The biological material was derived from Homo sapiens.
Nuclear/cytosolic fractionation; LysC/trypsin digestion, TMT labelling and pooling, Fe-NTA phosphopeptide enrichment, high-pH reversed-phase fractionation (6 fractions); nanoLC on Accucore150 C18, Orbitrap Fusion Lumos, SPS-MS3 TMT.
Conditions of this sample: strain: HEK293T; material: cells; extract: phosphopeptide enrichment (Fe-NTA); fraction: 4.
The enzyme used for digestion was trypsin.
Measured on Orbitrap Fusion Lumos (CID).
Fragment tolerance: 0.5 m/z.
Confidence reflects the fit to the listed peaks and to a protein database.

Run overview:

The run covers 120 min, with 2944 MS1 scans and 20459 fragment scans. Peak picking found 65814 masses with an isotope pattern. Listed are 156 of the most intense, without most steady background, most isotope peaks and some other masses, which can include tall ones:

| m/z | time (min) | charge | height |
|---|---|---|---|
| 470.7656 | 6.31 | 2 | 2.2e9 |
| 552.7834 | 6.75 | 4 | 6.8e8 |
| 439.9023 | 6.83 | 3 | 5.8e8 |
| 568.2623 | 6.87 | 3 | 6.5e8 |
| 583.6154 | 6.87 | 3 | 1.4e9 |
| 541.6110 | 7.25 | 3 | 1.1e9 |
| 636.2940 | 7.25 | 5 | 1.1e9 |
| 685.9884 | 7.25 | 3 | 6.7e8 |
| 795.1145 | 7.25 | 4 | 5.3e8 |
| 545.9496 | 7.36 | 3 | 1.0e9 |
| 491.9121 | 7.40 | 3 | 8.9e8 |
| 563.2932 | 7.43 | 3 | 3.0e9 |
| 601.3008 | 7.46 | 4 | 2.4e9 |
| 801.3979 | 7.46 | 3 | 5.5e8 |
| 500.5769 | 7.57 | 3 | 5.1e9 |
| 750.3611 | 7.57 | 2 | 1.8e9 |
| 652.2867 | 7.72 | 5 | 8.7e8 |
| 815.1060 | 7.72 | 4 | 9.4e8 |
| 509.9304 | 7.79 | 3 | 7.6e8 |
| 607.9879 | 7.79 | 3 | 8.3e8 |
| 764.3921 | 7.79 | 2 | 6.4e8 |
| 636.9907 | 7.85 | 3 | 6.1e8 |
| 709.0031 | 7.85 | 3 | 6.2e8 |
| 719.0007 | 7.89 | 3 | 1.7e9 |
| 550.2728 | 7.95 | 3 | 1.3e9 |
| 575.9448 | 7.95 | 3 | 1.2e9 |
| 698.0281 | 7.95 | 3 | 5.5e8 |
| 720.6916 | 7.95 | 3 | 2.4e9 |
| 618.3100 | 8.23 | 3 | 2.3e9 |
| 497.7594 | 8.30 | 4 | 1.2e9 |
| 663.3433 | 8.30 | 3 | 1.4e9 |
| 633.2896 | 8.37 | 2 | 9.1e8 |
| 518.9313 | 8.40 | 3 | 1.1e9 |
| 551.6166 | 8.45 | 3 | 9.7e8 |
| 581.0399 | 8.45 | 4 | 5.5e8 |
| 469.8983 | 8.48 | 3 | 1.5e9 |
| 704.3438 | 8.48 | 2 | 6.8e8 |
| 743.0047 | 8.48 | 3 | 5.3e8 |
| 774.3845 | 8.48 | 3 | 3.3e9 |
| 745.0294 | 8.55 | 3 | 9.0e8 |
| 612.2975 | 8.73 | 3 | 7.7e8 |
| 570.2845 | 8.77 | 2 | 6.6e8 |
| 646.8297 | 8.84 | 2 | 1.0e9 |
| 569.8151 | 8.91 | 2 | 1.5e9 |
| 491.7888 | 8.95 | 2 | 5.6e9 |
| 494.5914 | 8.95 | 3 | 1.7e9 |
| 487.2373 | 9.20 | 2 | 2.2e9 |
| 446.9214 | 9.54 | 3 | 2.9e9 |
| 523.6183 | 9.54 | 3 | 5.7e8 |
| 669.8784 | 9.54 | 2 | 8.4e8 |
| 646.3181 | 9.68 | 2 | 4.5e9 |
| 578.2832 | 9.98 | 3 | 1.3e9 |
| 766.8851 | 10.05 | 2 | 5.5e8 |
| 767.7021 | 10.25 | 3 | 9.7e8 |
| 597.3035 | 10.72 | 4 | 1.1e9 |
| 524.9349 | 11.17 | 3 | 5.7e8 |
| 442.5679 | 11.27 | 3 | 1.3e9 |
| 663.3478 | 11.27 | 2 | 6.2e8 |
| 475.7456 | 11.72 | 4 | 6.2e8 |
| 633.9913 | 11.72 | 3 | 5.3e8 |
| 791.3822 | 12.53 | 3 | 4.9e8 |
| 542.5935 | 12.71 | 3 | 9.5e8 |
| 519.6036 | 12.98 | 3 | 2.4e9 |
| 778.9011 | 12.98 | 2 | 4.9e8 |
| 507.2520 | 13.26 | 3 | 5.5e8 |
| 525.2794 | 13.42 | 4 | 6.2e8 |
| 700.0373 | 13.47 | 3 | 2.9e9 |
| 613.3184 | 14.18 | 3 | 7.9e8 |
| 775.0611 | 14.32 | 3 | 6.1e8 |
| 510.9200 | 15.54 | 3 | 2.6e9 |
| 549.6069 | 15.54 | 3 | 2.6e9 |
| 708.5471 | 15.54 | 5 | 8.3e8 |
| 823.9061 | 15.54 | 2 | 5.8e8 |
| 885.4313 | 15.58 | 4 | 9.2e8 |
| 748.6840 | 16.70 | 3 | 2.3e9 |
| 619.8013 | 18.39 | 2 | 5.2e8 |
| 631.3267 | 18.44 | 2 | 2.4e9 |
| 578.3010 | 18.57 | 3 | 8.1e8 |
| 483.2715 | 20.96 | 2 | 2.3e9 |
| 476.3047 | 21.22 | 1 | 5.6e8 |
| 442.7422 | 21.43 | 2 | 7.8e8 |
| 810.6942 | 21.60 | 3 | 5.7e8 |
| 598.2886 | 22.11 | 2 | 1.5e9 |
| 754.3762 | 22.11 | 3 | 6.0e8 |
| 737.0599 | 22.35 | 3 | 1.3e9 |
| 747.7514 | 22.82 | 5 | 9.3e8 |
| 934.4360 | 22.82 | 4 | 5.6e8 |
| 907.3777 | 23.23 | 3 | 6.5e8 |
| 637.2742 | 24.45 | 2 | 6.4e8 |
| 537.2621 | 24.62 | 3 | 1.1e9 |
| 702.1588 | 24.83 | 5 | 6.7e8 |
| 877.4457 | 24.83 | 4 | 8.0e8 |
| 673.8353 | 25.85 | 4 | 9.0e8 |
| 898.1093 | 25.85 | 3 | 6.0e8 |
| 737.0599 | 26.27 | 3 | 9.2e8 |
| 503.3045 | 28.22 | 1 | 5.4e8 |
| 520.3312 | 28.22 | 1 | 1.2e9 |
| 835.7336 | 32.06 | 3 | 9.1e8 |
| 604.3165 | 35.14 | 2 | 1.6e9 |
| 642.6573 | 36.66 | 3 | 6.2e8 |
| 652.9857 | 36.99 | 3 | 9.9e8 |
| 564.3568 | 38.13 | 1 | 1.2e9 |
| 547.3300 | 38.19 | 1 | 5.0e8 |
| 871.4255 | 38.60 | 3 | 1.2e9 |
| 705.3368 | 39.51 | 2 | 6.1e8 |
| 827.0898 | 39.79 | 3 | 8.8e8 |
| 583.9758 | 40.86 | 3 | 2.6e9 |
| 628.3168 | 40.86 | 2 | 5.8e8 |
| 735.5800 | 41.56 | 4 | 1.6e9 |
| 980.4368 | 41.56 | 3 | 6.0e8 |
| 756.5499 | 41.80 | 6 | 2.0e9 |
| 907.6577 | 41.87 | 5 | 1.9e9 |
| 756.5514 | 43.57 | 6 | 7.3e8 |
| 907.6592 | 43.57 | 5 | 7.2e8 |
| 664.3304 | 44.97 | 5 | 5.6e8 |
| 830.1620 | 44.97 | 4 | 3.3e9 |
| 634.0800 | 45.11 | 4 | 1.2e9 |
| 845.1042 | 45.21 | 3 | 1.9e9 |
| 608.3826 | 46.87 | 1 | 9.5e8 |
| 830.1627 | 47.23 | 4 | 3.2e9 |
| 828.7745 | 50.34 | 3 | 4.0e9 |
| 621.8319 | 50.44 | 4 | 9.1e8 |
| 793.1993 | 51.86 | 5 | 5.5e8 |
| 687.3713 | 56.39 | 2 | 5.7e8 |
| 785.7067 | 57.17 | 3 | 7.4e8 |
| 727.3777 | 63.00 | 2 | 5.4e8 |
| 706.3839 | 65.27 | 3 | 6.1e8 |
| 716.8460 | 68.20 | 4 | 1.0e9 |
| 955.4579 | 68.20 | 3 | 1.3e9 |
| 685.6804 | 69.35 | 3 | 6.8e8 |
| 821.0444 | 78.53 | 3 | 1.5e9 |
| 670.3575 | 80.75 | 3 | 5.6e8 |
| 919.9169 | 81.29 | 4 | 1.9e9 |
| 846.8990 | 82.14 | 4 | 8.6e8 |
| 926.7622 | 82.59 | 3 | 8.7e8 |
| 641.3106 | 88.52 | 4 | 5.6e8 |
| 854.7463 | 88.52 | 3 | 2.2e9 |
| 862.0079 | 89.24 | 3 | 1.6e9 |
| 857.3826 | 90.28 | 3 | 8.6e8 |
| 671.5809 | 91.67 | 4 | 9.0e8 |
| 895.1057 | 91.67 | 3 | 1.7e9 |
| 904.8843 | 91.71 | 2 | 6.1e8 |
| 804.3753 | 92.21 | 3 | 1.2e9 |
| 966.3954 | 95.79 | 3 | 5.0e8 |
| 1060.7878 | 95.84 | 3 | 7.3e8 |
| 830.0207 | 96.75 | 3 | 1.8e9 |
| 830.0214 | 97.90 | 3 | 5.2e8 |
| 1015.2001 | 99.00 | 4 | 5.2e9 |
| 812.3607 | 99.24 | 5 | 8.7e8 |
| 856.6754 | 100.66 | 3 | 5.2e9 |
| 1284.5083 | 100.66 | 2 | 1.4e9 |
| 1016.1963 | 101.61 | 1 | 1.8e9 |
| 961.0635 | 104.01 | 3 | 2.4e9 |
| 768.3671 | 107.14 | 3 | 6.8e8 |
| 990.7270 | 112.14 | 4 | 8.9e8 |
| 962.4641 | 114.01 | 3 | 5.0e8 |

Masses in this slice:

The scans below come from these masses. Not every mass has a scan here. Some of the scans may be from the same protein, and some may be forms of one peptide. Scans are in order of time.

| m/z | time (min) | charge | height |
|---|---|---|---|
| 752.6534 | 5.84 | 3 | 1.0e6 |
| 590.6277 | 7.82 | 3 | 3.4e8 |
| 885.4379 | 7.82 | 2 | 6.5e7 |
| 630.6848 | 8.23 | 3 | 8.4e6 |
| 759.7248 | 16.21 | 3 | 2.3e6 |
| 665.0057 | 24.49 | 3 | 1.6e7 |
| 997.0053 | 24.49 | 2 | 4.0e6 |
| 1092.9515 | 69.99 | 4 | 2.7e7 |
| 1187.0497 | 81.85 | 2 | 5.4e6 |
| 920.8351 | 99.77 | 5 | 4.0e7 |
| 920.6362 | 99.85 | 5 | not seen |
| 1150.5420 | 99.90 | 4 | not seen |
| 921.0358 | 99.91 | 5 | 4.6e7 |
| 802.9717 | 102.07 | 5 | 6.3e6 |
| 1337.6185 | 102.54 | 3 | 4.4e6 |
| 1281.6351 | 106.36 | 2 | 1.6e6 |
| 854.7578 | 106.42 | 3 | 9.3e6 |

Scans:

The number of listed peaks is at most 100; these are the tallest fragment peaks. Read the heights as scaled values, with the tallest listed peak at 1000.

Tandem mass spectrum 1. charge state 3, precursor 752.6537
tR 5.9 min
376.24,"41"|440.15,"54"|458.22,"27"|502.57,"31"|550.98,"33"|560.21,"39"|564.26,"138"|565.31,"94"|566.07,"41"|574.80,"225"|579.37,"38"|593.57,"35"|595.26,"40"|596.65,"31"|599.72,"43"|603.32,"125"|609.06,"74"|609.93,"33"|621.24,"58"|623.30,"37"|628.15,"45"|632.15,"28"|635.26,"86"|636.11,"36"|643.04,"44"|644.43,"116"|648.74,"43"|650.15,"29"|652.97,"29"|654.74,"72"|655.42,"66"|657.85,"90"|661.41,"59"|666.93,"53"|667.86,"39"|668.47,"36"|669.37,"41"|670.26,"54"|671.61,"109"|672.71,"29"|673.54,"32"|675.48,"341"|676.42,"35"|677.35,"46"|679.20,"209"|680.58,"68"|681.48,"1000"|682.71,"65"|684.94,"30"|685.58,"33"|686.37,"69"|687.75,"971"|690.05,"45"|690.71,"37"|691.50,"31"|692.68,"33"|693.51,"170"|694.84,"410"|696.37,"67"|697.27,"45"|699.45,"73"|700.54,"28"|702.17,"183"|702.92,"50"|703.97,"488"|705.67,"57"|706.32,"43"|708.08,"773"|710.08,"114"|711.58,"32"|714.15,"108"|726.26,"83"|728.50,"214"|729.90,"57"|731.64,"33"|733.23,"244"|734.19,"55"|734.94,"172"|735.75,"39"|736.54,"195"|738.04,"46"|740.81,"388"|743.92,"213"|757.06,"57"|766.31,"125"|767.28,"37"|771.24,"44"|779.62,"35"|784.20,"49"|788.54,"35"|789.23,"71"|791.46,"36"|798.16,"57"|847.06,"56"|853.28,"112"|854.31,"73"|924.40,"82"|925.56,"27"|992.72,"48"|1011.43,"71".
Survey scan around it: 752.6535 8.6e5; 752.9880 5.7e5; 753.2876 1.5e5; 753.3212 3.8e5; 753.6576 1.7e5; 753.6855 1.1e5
Labelled peaks: 376.24 [y1 +K[+229.1629]], 564.26 [y3 +ST], 679.20 [y4 +D], 766.31 [y5 +S], 853.28 [y6 +S], 924.40 [y7 +A], 1011.43 [y8 +S], 574.80 [y9^2 +H], 687.75 [y11^2 +PE], 628.15 [b4], 702.17 [b11^2], 784.20 [b6-H3PO4], 657.85 [b10-H2O^2], 767.28 [y5 isotope], 854.31 [y6 isotope], 925.56 [y7 isotope]
Best match: [+229.1629]-GS[+79.9663]SSSS[+79.9663]PEHSASSDSTK[+229.1629]
How sure: speculative
Close rivals: [+229.1629]-GSS[+79.9663]SSS[+79.9663]PEHSASSDSTK[+229.1629] [speculative]; [+229.1629]-GSSS[+79.9663]SS[+79.9663]PEHSASSDSTK[+229.1629] [speculative]; [+229.1629]-GS[+79.9663]SSS[+79.9663]SPEHSASSDSTK[+229.1629] [speculative]
The doubt is over which residue is modified.

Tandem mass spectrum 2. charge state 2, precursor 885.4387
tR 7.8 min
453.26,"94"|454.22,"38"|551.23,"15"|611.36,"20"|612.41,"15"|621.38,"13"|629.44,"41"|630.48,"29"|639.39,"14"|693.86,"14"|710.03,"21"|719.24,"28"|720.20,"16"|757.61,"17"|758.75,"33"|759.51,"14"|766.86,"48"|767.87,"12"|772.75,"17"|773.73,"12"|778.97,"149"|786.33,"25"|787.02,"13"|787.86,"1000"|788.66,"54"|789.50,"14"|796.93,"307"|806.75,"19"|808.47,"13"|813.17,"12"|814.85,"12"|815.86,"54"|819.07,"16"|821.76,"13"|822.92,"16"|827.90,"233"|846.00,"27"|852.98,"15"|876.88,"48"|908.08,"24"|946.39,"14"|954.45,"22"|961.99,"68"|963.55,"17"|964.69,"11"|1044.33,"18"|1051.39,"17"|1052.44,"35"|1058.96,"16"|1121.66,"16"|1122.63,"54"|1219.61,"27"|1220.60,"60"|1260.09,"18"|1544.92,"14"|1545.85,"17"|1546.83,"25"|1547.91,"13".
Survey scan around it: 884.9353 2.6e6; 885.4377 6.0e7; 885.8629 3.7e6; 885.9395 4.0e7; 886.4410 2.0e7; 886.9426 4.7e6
Labelled peaks: 629.44 [y3 +PK[+229.1629]R], 954.45 [y6 +ASS[+79.9663]], 1122.63 [y8 +AP], 1219.61 [y9 +P], 719.24 [b5], 1121.66 [y9-H3PO4], 453.26 [b3-H3PO4], 621.38 [b5-H3PO4], 1220.60 [b10-H2O], 454.22 [b3-H3PO4 isotope], 720.20 [b5 isotope]
Best match: [+229.1629]-GPS[+79.9663]PAPASS[+79.9663]PK[+229.1629]R
How sure: good
Close rivals: [+229.1629]-GPS[+79.9663]PAPAS[+79.9663]SPK[+229.1629]R [speculative]
The doubt is over which residue is modified.

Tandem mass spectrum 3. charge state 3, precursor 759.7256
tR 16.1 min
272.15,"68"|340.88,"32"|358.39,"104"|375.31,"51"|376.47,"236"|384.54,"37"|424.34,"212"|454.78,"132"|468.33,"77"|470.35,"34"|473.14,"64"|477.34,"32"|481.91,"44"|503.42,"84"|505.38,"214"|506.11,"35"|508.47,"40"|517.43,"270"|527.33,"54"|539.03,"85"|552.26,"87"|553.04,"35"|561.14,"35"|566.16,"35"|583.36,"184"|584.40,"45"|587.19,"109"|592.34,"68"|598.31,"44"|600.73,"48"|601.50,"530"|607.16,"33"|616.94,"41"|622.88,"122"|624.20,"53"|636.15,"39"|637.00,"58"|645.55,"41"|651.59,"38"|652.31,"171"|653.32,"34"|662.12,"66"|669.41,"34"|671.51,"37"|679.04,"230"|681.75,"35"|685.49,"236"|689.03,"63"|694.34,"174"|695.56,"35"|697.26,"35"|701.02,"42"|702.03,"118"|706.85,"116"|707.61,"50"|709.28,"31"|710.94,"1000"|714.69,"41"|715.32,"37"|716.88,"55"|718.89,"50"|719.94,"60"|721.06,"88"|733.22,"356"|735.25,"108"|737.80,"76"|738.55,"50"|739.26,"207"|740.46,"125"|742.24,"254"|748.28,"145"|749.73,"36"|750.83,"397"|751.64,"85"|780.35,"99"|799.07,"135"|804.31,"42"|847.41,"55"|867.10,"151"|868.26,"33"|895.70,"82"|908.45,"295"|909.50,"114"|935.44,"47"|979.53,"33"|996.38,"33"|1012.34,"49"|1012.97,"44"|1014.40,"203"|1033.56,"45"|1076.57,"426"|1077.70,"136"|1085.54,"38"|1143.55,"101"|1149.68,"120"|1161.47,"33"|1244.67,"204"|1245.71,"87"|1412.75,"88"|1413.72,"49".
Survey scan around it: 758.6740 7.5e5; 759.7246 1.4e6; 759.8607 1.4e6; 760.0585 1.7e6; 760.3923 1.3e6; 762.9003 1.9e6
Labelled peaks: 470.35 [y4], 527.33 [y5 +G], 598.31 [y6 +A], 669.41 [y7 +A], 908.45 [y10 +PAA], 454.78 [y10^2], 979.53 [y11 +A], 1076.57 [y12 +P], 539.03 [y12^2], 1244.67 [y14 +PA], 622.88 [y14^2], 1412.75 [y16 +PA], 706.85 [y16^2], 750.83 [y17^2 +S], 799.07 [y18^2 +P], 358.39 [b1 +[+229.1629]-Q], 1033.56 [b7], 601.50 [b9^2 +PA], 685.49 [b11^2 +PA], 652.31 [y7-NH3], 583.36 [b3-H3PO4], 340.88 [b4-H3PO4^2], 847.41 [b5-H2O], 935.44 [b7-H3PO4], 468.33 [b7-H3PO4^2], 552.26 [b9-H3PO4^2], 867.10 [b16-H2O^2], 895.70 [b17-H2O^2], 584.40 [b3-H3PO4 isotope], 909.50 [y10 isotope], 1077.70 [y12 isotope], 1245.71 [y14 isotope], 1413.72 [y16 isotope]
Best match: [+229.1629]-QRS[+79.9663]PSPAPAPAPAAAAGPPTR
How sure: fair
Close rivals: [+229.1629]-QRSPS[+79.9663]PAPAPAPAAAAGPPTR [speculative]
The doubt is over which residue is modified.

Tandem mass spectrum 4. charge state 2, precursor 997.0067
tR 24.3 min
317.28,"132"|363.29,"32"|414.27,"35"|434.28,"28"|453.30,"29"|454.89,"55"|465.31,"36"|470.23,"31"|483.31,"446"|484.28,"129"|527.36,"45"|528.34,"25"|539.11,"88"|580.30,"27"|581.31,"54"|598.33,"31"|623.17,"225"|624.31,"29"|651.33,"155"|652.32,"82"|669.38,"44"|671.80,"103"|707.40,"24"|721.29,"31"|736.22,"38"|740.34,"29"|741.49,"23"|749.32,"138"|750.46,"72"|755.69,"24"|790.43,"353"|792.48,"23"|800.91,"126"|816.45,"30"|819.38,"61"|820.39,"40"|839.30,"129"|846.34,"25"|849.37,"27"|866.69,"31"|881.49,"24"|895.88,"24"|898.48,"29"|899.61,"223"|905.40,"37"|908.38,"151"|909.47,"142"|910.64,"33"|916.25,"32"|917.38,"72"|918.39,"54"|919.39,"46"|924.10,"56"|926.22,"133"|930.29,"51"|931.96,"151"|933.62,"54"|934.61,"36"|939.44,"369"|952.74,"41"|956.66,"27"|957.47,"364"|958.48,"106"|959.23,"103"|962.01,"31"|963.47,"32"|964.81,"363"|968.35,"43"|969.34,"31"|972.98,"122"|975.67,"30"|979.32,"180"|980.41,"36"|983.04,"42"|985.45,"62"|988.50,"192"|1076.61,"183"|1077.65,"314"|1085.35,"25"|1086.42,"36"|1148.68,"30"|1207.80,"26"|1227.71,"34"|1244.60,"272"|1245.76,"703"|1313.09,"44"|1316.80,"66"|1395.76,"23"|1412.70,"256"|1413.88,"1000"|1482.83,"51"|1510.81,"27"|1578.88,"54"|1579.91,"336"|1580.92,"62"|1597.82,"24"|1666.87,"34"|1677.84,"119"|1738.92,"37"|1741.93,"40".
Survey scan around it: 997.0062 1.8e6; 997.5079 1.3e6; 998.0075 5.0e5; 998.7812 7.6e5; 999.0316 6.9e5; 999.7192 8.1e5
Labelled peaks: 470.23 [y4], 527.36 [y5 +G], 598.33 [y6 +A], 669.38 [y7 +A], 740.34 [y8 +A], 908.38 [y10 +PA], 454.89 [y10^2], 979.32 [y11 +A], 1076.61 [y12 +P], 539.11 [y12^2], 1244.60 [y14 +PA], 623.17 [y14^2], 1412.70 [y16 +PA], 1579.91 [y17 +S[+79.9663]], 790.43 [y17^2], 839.30 [y18^2 +P], 317.28 [b1 +[+229.1629]-S], 414.27 [b2 +P], 749.32 [b5 +S[+79.9663]PA], 846.34 [b6 +P], 917.38 [b7 +A], 1085.35 [b9 +PA], 453.30 [y4-NH3], 1227.71 [y14-NH3], 1578.88 [y18-H3PO4], 483.31 [b3-H3PO4], 819.38 [b7-H3PO4], 899.61 [b7-H2O], 721.29 [a5], 651.33 [b5-H3PO4 or y7-H2O], 484.28 [b3-H3PO4 isotope], 750.46 [b5 isotope], 820.39 [b7-H3PO4 isotope], 918.39 [b7 isotope], 980.41 [y11 isotope], 1580.92 [y17 isotope]
Best match: [+229.1629]-SPS[+79.9663]PAPAPAPAAAAGPPTR
How sure: firm
Close rivals: none close

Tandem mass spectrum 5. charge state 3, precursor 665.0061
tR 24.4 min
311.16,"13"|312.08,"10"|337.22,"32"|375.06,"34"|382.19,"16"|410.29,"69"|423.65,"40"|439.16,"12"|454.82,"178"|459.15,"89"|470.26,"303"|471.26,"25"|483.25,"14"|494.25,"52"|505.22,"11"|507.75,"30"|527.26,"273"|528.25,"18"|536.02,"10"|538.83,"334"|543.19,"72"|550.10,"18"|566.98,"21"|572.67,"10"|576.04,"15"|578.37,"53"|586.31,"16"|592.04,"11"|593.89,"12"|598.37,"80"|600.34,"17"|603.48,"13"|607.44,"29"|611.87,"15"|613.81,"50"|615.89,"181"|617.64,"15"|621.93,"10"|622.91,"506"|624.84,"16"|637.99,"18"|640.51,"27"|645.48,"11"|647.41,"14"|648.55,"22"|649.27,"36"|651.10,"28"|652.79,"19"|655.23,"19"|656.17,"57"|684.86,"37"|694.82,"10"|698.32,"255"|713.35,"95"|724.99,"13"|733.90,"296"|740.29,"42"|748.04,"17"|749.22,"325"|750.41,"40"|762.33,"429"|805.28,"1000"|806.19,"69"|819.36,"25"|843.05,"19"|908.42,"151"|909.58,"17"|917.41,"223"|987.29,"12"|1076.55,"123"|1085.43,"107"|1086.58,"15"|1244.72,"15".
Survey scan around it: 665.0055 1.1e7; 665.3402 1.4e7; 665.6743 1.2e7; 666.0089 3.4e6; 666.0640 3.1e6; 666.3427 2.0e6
The same neutral mass as scan 4, at another charge and at about the same time. The peaks in common include that scan's y5, y6, y8, y10, y10^2, y12, y12^2 and y14^2.
Labelled peaks: 470.26 [y4], 527.26 [y5 +G], 598.37 [y6 +A], 740.29 [y8 +AA], 908.42 [y10 +PA], 454.82 [y10^2], 1076.55 [y12 +PA], 538.83 [y12^2], 622.91 [y14^2 +PA], 749.22 [b5], 423.65 [b6^2 +P], 917.41 [b7 +A], 507.75 [b8^2 +P], 1085.43 [b9 +A], 733.90 [b14^2], 762.33 [b15^2 +G], 819.36 [b7-H3PO4], 494.25 [b9-H3PO4^2], 578.37 [b11-H3PO4^2], 684.86 [b14-H3PO4^2], 713.35 [b15-H3PO4^2], 471.26 [y4 isotope], 528.25 [y5 isotope], 750.41 [b5 isotope], 909.58 [y10 isotope], 1086.58 [b9 isotope]
Best match: [+229.1629]-SPS[+79.9663]PAPAPAPAAAAGPPTR
How sure: fair
Close rivals: [+229.1629]-S[+79.9663]PSPAPAPAPAAAAGPPTR [speculative]
The doubt is over which residue is modified.

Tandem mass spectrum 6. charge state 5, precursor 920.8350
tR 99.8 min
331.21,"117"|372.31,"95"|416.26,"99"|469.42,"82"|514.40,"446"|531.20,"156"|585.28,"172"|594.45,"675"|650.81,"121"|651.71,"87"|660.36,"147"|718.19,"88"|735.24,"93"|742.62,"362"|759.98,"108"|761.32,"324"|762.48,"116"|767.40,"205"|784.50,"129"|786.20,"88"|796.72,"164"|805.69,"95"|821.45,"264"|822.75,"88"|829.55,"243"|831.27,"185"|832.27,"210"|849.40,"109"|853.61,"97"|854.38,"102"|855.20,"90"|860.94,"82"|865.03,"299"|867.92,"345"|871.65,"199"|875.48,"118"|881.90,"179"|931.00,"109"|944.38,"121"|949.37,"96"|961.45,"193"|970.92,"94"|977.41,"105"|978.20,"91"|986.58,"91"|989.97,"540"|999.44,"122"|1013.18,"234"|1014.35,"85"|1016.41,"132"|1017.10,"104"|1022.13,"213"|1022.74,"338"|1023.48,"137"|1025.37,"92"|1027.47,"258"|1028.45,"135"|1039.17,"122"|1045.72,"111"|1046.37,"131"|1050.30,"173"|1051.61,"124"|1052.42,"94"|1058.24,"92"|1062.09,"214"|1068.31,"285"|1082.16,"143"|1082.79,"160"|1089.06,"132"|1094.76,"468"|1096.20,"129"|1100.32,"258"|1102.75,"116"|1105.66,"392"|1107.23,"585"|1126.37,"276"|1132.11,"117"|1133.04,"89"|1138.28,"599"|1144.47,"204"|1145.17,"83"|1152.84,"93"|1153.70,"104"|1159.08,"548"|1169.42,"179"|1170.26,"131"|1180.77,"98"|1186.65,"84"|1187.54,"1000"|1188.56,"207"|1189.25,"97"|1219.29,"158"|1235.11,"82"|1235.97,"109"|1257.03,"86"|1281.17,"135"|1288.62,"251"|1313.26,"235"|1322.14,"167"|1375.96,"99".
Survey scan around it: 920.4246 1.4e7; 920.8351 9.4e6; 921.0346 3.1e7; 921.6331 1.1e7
Labelled peaks: 331.21 [y3 +GVR], 531.20 [y5 +EA], 660.36 [y6 +E], 761.32 [y7 +T], 832.27 [y8 +A], 961.45 [y9 +E], 1187.54 [y11 +PE], 594.45 [y11^2], 372.31 [b2 +[+229.1629]-AA], 469.42 [b3 +P], 1045.72 [b9], 762.48 [y7 isotope], 1188.56 [y11 isotope]
Best match: [+229.1629]-AAPPPPALTPDSQTVDS[+79.9663]SC[+57.0215]K[+229.1629]T[+79.9663]PEVSFLPEEATEEAGVR isolated at M+1
How sure: speculative
Close rivals: [+229.1629]-AAPPPPALTPDS[+79.9663]QTVDSSC[+57.0215]K[+229.1629]T[+79.9663]PEVSFLPEEATEEAGVR isolated at M+1 [speculative]; [+229.1629]-AAPPPPALTPDSQTVDSS[+79.9663]C[+57.0215]K[+229.1629]T[+79.9663]PEVSFLPEEATEEAGVR isolated at M+1 [speculative]; [+229.1629]-AAPPPPALTPDSQT[+79.9663]VDSSC[+57.0215]K[+229.1629]T[+79.9663]PEVSFLPEEATEEAGVR isolated at M+1 [speculative]
The doubt is over which residue is modified.

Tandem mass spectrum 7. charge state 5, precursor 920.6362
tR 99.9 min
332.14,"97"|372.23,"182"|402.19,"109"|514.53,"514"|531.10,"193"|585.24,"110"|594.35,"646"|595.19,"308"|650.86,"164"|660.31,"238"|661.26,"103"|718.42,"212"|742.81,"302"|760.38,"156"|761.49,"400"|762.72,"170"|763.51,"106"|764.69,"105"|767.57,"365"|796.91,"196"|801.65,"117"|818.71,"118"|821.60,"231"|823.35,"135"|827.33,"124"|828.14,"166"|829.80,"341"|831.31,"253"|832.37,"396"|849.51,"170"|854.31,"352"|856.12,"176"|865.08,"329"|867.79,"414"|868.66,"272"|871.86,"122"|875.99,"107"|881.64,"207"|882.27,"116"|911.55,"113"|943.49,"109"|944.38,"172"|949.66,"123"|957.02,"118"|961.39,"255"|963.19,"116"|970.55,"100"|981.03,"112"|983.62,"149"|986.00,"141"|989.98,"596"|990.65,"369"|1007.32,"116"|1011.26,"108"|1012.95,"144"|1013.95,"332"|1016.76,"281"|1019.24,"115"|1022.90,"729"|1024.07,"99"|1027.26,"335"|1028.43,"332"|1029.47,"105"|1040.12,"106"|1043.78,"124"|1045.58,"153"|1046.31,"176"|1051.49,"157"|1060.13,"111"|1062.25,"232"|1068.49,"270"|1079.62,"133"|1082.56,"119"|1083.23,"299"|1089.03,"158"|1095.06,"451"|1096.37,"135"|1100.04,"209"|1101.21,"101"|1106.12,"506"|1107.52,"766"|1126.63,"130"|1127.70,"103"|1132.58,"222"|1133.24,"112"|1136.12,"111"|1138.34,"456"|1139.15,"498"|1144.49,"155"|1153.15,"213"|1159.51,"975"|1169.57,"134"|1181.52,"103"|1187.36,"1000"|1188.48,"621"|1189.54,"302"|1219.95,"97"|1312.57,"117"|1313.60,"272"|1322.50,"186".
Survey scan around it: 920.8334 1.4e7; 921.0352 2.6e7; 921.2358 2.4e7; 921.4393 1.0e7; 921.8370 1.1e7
Labelled peaks: 402.19 [y4], 531.10 [y5 +E], 660.31 [y6 +E], 761.49 [y7 +T], 832.37 [y8 +A], 961.39 [y9 +E], 1187.36 [y11 +PE], 594.35 [y11^2], 1159.51 [y19^2], 372.23 [b2 +[+229.1629]-AA], 760.38 [b6], 831.31 [b7 +A], 1045.58 [b9 +LT], 661.26 [y6 isotope], 1188.48 [y11 isotope]
Best match: [+229.1629]-AAPPPPALTPDS[+79.9663]QTVDS[+79.9663]SC[+57.0215]K[+229.1629]TPEVSFLPEEATEEAGVR
How sure: speculative
Close rivals: [+229.1629]-AAPPPPALTPDS[+79.9663]QTVDSSC[+57.0215]K[+229.1629]T[+79.9663]PEVSFLPEEATEEAGVR [speculative]; [+229.1629]-AAPPPPALTPDS[+79.9663]QTVDSS[+79.9663]C[+57.0215]K[+229.1629]TPEVSFLPEEATEEAGVR [speculative]; [+229.1629]-AAPPPPALTPDS[+79.9663]QTVDSSC[+57.0215]K[+229.1629]TPEVS[+79.9663]FLPEEATEEAGVR [speculative]
The doubt is over which residue is modified.

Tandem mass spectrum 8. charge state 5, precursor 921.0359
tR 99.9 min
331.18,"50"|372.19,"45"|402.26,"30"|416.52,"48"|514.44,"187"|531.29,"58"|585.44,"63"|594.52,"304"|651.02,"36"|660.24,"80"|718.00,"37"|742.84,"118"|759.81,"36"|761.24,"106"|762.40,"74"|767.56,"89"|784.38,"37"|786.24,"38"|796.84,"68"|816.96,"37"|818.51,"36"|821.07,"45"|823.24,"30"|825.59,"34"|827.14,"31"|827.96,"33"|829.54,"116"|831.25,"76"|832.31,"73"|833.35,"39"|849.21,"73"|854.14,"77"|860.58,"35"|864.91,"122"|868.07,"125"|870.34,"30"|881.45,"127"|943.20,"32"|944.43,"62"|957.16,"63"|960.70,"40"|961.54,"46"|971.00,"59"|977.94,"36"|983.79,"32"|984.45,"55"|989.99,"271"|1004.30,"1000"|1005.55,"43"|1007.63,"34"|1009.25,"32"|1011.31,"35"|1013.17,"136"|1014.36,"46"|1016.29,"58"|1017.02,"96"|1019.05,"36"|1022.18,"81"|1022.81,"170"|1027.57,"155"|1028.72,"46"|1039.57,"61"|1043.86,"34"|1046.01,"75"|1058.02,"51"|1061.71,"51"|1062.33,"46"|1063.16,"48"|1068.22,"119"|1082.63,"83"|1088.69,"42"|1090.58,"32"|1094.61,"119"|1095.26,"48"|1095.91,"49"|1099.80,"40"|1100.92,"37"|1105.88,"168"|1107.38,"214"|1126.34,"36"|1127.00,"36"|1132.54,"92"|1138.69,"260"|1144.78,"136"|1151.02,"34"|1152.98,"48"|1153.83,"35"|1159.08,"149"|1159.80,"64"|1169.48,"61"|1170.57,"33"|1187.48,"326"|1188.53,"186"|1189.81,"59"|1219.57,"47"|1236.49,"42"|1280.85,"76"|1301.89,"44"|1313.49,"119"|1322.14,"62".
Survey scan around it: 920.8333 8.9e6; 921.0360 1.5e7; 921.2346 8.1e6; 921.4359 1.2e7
Labelled peaks: 331.18 [y3 +GVR], 402.26 [y4 +A], 531.29 [y5 +E], 660.24 [y6 +E], 761.24 [y7 +T], 961.54 [y9 +EA], 1090.58 [y10 +E], 1187.48 [y11 +P], 594.52 [y11^2], 372.19 [b2 +[+229.1629]-AA], 1027.57 [b9-H2O], 1028.72 [b9-H2O isotope], 1188.53 [y11 isotope]
Best match: [+229.1629]-AAPPPPALTPDS[+79.9663]QTVDSSC[+57.0215]K[+229.1629]T[+79.9663]PEVSFLPEEATEEAGVR isolated at M+2
How sure: speculative
Close rivals: [+229.1629]-AAPPPPALT[+79.9663]PDSQTVDSSC[+57.0215]K[+229.1629]T[+79.9663]PEVSFLPEEATEEAGVR isolated at M+2 [speculative]; [+229.1629]-AAPPPPALTPDS[+79.9663]QTVDSS[+79.9663]C[+57.0215]K[+229.1629]TPEVSFLPEEATEEAGVR isolated at M+2 [speculative]; [+229.1629]-AAPPPPALTPDS[+79.9663]QTVDSSC[+57.0215]K[+229.1629]TPEVS[+79.9663]FLPEEATEEAGVR isolated at M+2 [speculative]
The doubt is over which residue is modified.

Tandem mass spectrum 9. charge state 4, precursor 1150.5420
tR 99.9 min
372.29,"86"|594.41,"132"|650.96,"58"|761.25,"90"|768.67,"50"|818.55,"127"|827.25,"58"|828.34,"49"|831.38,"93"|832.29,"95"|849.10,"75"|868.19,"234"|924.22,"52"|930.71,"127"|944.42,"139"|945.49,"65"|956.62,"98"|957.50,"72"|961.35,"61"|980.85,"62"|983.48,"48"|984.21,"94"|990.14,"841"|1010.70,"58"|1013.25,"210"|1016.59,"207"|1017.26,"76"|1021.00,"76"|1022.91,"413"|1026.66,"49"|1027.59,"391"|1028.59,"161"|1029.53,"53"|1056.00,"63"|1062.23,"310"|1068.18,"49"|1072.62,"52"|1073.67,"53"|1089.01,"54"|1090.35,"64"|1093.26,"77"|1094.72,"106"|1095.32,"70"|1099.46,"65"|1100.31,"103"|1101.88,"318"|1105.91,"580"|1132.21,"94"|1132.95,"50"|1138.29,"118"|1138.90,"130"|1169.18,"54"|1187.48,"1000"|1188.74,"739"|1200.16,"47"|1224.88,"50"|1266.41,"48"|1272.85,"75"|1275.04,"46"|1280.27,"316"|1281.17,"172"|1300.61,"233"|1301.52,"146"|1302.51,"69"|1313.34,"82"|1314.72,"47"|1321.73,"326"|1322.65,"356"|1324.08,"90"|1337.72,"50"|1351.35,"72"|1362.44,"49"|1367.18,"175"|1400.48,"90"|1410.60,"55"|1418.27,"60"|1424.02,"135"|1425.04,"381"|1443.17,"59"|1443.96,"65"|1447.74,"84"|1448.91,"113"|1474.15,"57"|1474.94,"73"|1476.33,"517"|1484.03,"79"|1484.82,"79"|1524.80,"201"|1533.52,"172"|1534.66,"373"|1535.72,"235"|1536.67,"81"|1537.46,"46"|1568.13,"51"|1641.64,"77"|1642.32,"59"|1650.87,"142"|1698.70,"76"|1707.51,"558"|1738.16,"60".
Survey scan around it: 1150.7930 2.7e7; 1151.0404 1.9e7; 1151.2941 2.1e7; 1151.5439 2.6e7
Labelled peaks: 761.25 [y7], 832.29 [y8 +A], 961.35 [y9 +E], 1090.35 [y10 +E], 1187.48 [y11 +P], 594.41 [y11^2], 1300.61 [y12 +L], 650.96 [y12^2], 1447.74 [y13 +F], 1534.66 [y14 +S], 930.71 [y17^2 +PEV], 1021.00 [y18^2 +T[+79.9663]], 1424.02 [y23^2], 1016.59 [y25^3 +TV], 372.29 [b2 +[+229.1629]-AA], 831.38 [b7], 1337.72 [b11], 1101.88 [b19^2], 1280.27 [b20^2 +K[+229.1629]], 1533.52 [b24^2], 1027.59 [b9-H3PO4], 1321.73 [b21-H3PO4^2], 944.42 [b8 or y9-NH3], 1028.59 [b9-H3PO4 isotope], 1301.52 [y12 isotope]
Best match: [+229.1629]-AAPPPPALT[+79.9663]PDSQTVDSSC[+57.0215]K[+229.1629]T[+79.9663]PEVSFLPEEATEEAGVR
How sure: speculative
Close rivals: [+229.1629]-AAPPPPALTPDS[+79.9663]QTVDSSC[+57.0215]K[+229.1629]T[+79.9663]PEVSFLPEEATEEAGVR [speculative]; [+229.1629]-AAPPPPALT[+79.9663]PDSQTVDSS[+79.9663]C[+57.0215]K[+229.1629]TPEVSFLPEEATEEAGVR [speculative]; [+229.1629]-AAPPPPALT[+79.9663]PDSQTVDS[+79.9663]SC[+57.0215]K[+229.1629]TPEVSFLPEEATEEAGVR [speculative]
The doubt is over which residue is modified.

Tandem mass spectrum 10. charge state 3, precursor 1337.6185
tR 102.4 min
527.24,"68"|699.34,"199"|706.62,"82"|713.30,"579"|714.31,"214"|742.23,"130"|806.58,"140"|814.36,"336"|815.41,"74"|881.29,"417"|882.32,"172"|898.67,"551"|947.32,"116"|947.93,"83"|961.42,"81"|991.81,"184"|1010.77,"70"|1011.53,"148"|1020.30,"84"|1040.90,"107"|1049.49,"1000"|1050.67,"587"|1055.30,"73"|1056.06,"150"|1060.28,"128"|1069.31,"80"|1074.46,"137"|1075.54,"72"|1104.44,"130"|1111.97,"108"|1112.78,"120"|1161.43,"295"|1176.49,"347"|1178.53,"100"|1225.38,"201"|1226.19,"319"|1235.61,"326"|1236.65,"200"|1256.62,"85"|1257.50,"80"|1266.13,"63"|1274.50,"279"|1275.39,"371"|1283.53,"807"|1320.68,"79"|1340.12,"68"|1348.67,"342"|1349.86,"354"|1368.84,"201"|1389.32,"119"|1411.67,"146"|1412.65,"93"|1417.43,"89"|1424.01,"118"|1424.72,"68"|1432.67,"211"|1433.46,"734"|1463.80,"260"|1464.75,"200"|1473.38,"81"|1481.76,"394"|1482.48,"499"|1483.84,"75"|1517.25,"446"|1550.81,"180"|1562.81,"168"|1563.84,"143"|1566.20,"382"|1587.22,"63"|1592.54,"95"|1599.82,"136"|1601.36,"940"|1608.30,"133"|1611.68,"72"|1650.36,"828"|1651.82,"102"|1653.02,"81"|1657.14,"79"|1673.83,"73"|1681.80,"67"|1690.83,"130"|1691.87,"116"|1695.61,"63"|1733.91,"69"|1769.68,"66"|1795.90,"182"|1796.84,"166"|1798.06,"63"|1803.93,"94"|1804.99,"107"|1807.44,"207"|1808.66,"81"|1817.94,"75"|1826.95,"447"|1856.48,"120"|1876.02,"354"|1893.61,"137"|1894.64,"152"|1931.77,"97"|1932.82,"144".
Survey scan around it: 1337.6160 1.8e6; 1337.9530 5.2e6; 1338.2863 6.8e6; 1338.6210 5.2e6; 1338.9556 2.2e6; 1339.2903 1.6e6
Labelled peaks: 713.30 [y7], 881.29 [y9 +PA], 1049.49 [y11 +PA], 1178.53 [y12 +E], 1235.61 [y13 +G], 1348.67 [y14 +L], 1463.80 [y15 +D], 1562.81 [y16 +V], 1690.83 [y17 +Q], 1803.93 [y18 +L], 1931.77 [y20 +GA], 1657.14 [y32^2], 1807.44 [y35^2 +EGD], 527.24 [b3 +[+229.1629]-APE], 699.34 [b5 +GD], 814.36 [b6 +D], 961.42 [b7 +F], 1074.46 [b8 +L], 1411.67 [b11 +SLH], 706.62 [b11^2], 1482.48 [b12 +A], 1611.68 [b13 +E], 806.58 [b13^2], 1893.61 [b15 +S[+79.9663]D], 1069.31 [b18^2 +GEG], 1104.44 [b19^2 +A], 1417.43 [b25^2], 1481.76 [b26^2 +E], 1566.20 [b28^2 +PA], 1817.94 [b34^2], 1673.83 [y17-NH3], 1795.90 [b15-H3PO4], 898.67 [b15-H3PO4^2], 1932.82 [b16-H2O], 1020.30 [b18-H3PO4^2], 1055.30 [b19-H3PO4^2], 1111.97 [b20-H3PO4^2], 1176.49 [b21-H3PO4^2], 1283.53 [b23-H3PO4^2], 1340.12 [b24-H3PO4^2], 1432.67 [b26-H3PO4^2], 947.32 [b15^2 or y29-H3PO4^3], 1225.38 [b21^2 or b22-H3PO4^2], 1256.62 [b10-H2O or y25-NH3^2], 1274.50 [b10 or b22^2], 714.31 [y7 isotope], 815.41 [b6 isotope], 882.32 [y9 isotope], 1050.67 [y11 isotope], 1075.54 [b8 isotope], 1236.65 [y13 isotope], 1349.86 [y14 isotope], 1412.65 [b11 isotope], 1464.75 [y15 isotope], 1563.84 [y16 isotope], 1691.87 [y17 isotope], 1796.84 [b15-H3PO4 isotope], 1804.99 [y18 isotope], 1894.64 [b15 isotope]
Best match: [+229.1629]-APEGDDFLSLHAES[+79.9663]DGEGALQVDLGEPAPAPPAADSR
How sure: firm
Close rivals: none close

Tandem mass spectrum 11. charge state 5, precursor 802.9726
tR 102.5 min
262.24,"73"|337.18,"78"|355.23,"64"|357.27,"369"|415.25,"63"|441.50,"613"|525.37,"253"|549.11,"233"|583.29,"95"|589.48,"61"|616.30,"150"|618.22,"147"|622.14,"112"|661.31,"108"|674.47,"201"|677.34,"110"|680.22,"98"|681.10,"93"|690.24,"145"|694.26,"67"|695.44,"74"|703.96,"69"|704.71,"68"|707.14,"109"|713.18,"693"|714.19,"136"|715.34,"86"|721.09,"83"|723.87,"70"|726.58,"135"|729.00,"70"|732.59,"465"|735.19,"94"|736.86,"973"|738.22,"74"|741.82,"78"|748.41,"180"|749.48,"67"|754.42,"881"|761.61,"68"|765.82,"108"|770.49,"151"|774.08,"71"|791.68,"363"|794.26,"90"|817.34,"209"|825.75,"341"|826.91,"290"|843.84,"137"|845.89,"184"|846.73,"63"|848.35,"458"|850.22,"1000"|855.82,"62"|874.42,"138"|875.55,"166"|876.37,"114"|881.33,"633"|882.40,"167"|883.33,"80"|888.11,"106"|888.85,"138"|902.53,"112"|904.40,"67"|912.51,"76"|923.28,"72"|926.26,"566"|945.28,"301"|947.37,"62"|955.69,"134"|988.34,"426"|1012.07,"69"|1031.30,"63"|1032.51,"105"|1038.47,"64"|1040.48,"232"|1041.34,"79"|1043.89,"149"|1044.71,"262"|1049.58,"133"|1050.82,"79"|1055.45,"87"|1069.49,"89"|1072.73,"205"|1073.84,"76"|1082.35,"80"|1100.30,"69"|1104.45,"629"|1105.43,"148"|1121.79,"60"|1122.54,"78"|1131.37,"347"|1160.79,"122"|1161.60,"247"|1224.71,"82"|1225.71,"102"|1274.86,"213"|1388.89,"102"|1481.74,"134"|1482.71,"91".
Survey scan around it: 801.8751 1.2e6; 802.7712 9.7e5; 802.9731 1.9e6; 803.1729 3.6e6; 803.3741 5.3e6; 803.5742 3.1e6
Same neutral mass as scan 10, in a different charge state and at about the same time. Shared peaks include scan 10's b19^2, b26^2, y7, y9 and y11.
Labelled peaks: 262.24 [y2 +SR], 616.30 [y6], 713.18 [y7 +P], 357.27 [y7^2], 881.33 [y9 +PA], 441.50 [y9^2], 1049.58 [y11 +PA], 525.37 [y11^2], 732.59 [y15^2], 845.89 [y17^2 +QV], 902.53 [y18^2 +L], 741.82 [b12^2], 1040.48 [b17^2], 1104.45 [b19^2 +GA], 1388.89 [b24^2], 1481.74 [b26^2 +GE], 695.44 [y7-H2O], 1032.51 [y11-NH3], 1055.45 [b19-H3PO4^2], 1274.86 [b22^2 or b10], 714.19 [y7 isotope], 882.40 [y9 isotope]
Best match: [+229.1629]-APEGDDFLSLHAES[+79.9663]DGEGALQVDLGEPAPAPPAADSR
How sure: good
Close rivals: none close

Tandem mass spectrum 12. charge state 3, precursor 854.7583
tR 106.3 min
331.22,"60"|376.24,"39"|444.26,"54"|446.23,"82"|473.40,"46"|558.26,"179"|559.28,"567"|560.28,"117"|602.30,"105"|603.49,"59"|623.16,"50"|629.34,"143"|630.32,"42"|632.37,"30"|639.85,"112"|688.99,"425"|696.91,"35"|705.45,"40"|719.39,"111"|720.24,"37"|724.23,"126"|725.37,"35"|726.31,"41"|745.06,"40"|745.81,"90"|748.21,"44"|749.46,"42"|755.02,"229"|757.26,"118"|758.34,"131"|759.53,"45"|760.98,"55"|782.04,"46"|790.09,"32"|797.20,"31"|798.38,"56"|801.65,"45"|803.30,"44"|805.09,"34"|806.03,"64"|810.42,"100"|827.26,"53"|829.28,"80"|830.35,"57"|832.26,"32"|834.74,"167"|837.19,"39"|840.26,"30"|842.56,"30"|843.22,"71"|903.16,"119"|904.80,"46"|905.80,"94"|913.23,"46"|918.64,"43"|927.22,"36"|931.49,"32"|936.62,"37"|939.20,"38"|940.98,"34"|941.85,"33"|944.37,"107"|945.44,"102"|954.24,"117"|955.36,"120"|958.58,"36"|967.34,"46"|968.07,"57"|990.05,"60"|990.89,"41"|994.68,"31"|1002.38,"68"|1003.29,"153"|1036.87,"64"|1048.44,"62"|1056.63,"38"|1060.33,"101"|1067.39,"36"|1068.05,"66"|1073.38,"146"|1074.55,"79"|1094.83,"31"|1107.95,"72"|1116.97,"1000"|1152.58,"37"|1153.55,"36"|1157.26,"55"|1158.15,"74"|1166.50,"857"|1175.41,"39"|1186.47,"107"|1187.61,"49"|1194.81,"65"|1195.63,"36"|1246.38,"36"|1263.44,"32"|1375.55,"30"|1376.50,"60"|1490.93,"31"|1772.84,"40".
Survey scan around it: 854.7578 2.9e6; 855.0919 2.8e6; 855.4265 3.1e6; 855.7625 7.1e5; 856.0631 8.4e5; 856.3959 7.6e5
Labelled peaks: 331.22 [y3 +VGR], 444.26 [y4 +L], 558.26 [y5 +N], 629.34 [y6 +A], 758.34 [y7 +E], 829.28 [y8 +A], 944.37 [y9 +D], 1073.38 [y10 +E], 1186.47 [y11 +L], 1002.38 [y18^2], 446.23 [b2 +[+229.1629]-SE], 559.28 [b3 +I], 1048.44 [b7], 1263.44 [b9 +SQ], 1376.50 [b10 +L], 688.99 [b10^2], 745.81 [b11^2 +L], 903.16 [b14^2 +EDA], 967.34 [b15^2 +E], 1003.29 [b16^2 +A], 1060.33 [b17^2 +N], 1166.50 [b19^2 +LV], 639.85 [b10-H3PO4^2], 760.98 [b12-H3PO4^2], 954.24 [b16-H3PO4^2 or y17^2], 1116.97 [b18^2 or b19-H3PO4^2], 560.28 [b3 isotope], 630.32 [y6 isotope], 759.53 [y7 isotope], 1187.61 [y11 isotope]
Best match: [+229.1629]-SEIPS[+79.9663]PQSQLLEDAEANLVGR
How sure: tentative
Close rivals: [+229.1629]-SEIPSPQS[+79.9663]QLLEDAEANLVGR [tentative]
The doubt is over which residue is modified.

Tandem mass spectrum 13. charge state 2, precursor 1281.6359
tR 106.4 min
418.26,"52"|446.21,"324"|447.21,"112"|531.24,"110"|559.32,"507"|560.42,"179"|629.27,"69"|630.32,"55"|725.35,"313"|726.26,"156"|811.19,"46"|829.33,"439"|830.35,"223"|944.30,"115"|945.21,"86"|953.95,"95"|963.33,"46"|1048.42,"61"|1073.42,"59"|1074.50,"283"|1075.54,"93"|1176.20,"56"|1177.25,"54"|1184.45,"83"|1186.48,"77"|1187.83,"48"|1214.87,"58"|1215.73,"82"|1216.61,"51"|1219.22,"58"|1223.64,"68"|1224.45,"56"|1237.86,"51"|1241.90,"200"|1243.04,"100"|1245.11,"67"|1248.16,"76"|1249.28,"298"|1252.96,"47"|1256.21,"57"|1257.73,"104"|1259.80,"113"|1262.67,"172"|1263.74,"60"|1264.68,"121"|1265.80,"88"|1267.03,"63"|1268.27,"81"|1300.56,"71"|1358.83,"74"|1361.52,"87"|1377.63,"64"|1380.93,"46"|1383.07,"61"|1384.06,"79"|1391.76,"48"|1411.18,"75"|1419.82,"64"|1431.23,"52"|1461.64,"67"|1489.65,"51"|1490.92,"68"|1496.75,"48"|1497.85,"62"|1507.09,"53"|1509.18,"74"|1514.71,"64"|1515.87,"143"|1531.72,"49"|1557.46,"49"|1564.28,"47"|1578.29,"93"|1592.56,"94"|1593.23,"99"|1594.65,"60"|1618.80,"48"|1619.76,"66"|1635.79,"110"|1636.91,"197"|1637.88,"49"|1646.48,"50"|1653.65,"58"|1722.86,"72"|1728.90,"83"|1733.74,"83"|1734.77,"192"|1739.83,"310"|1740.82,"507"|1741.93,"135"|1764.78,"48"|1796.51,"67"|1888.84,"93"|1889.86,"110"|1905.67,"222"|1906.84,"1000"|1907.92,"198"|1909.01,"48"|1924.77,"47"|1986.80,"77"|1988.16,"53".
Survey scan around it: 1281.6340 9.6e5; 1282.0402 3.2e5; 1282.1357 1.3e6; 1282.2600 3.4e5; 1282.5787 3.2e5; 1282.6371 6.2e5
Labelled peaks: 629.27 [y6], 829.33 [y8 +AE], 944.30 [y9 +D], 1073.42 [y10 +E], 1186.48 [y11 +L], 1514.71 [y14 +SQL], 1739.83 [y16 +PQ], 1906.84 [y17 +S[+79.9663]], 446.21 [b2 +[+229.1629]-SE], 559.32 [b3 +I], 1048.42 [b7], 1489.65 [b11], 1618.80 [b12 +E], 1733.74 [b13 +D], 1496.75 [y14-H2O], 1722.86 [y16-NH3], 1888.84 [y17-H2O], 1074.50 [y20-H3PO4^2], 725.35 [b5-H3PO4], 1391.76 [b11-H3PO4], 1635.79 [b13-H3PO4], 418.26 [a2], 531.24 [a3], 953.95 [y17^2 or y18-H3PO4^2], 447.21 [b2 isotope], 560.42 [b3 isotope], 726.26 [b5-H3PO4 isotope], 830.35 [y8 isotope], 945.21 [y9 isotope], 1907.92 [y17 isotope]
Best match: [+229.1629]-SEIPS[+79.9663]PQSQLLEDAEANLVGR
How sure: firm
Close rivals: none close

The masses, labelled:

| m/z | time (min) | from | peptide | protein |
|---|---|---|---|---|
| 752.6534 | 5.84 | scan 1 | [+229.1629]-GS[+79.9663]SSSS[+79.9663]PEHSASSDSTK[+229.1629] (only a guess) | USP36, if the peptide is right |
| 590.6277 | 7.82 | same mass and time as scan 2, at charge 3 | [+229.1629]-GPS[+79.9663]PAPASS[+79.9663]PK[+229.1629]R (site uncertain) | SCAF1 |
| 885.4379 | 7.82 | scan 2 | [+229.1629]-GPS[+79.9663]PAPASS[+79.9663]PK[+229.1629]R (site uncertain) | SCAF1 |
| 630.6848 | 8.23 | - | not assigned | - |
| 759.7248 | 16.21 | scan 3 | [+229.1629]-QRS[+79.9663]PSPAPAPAPAAAAGPPTR (site uncertain) | SCAF1 |
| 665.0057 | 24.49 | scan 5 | [+229.1629]-SPS[+79.9663]PAPAPAPAAAAGPPTR (site uncertain) | SCAF1 |
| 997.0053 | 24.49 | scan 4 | [+229.1629]-SPS[+79.9663]PAPAPAPAAAAGPPTR | SCAF1 |
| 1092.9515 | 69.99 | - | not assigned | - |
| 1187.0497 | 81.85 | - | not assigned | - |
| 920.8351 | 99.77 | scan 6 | [+229.1629]-AAPPPPALTPDSQTVDS[+79.9663]SC[+57.0215]K[+229.1629]T[+79.9663]PEVSFLPEEATEEAGVR isolated at M+1 (only a guess) | SCAF1, if the peptide is right |
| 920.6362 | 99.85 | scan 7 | [+229.1629]-AAPPPPALTPDS[+79.9663]QTVDS[+79.9663]SC[+57.0215]K[+229.1629]TPEVSFLPEEATEEAGVR (only a guess) | SCAF1, if the peptide is right |
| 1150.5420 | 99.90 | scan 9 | [+229.1629]-AAPPPPALT[+79.9663]PDSQTVDSSC[+57.0215]K[+229.1629]T[+79.9663]PEVSFLPEEATEEAGVR (only a guess) | SCAF1, if the peptide is right |
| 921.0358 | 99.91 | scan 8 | [+229.1629]-AAPPPPALTPDS[+79.9663]QTVDSSC[+57.0215]K[+229.1629]T[+79.9663]PEVSFLPEEATEEAGVR isolated at M+2 (only a guess) | SCAF1, if the peptide is right |
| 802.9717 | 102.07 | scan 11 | [+229.1629]-APEGDDFLSLHAES[+79.9663]DGEGALQVDLGEPAPAPPAADSR | SCAF1 |
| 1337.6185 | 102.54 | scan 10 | [+229.1629]-APEGDDFLSLHAES[+79.9663]DGEGALQVDLGEPAPAPPAADSR | SCAF1 |
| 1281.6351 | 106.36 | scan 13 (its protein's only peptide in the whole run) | [+229.1629]-SEIPS[+79.9663]PQSQLLEDAEANLVGR | PPP1R9A (rests on one peptide) |
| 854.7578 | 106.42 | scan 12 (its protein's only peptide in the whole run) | [+229.1629]-SEIPS[+79.9663]PQSQLLEDAEANLVGR (site uncertain) | PPP1R9A (rests on one peptide) |

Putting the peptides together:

- Scans 2, 3, 4, 5, 10 and 11: 4 peptides of Splicing factor, arginine/serine-rich 19 (SCAF1, Q9H7N4). These scans cover residues 440-476, 496-516 and 717-728 of its 1312 residues. Scans 6, 7, 8 and 9 may belong here too.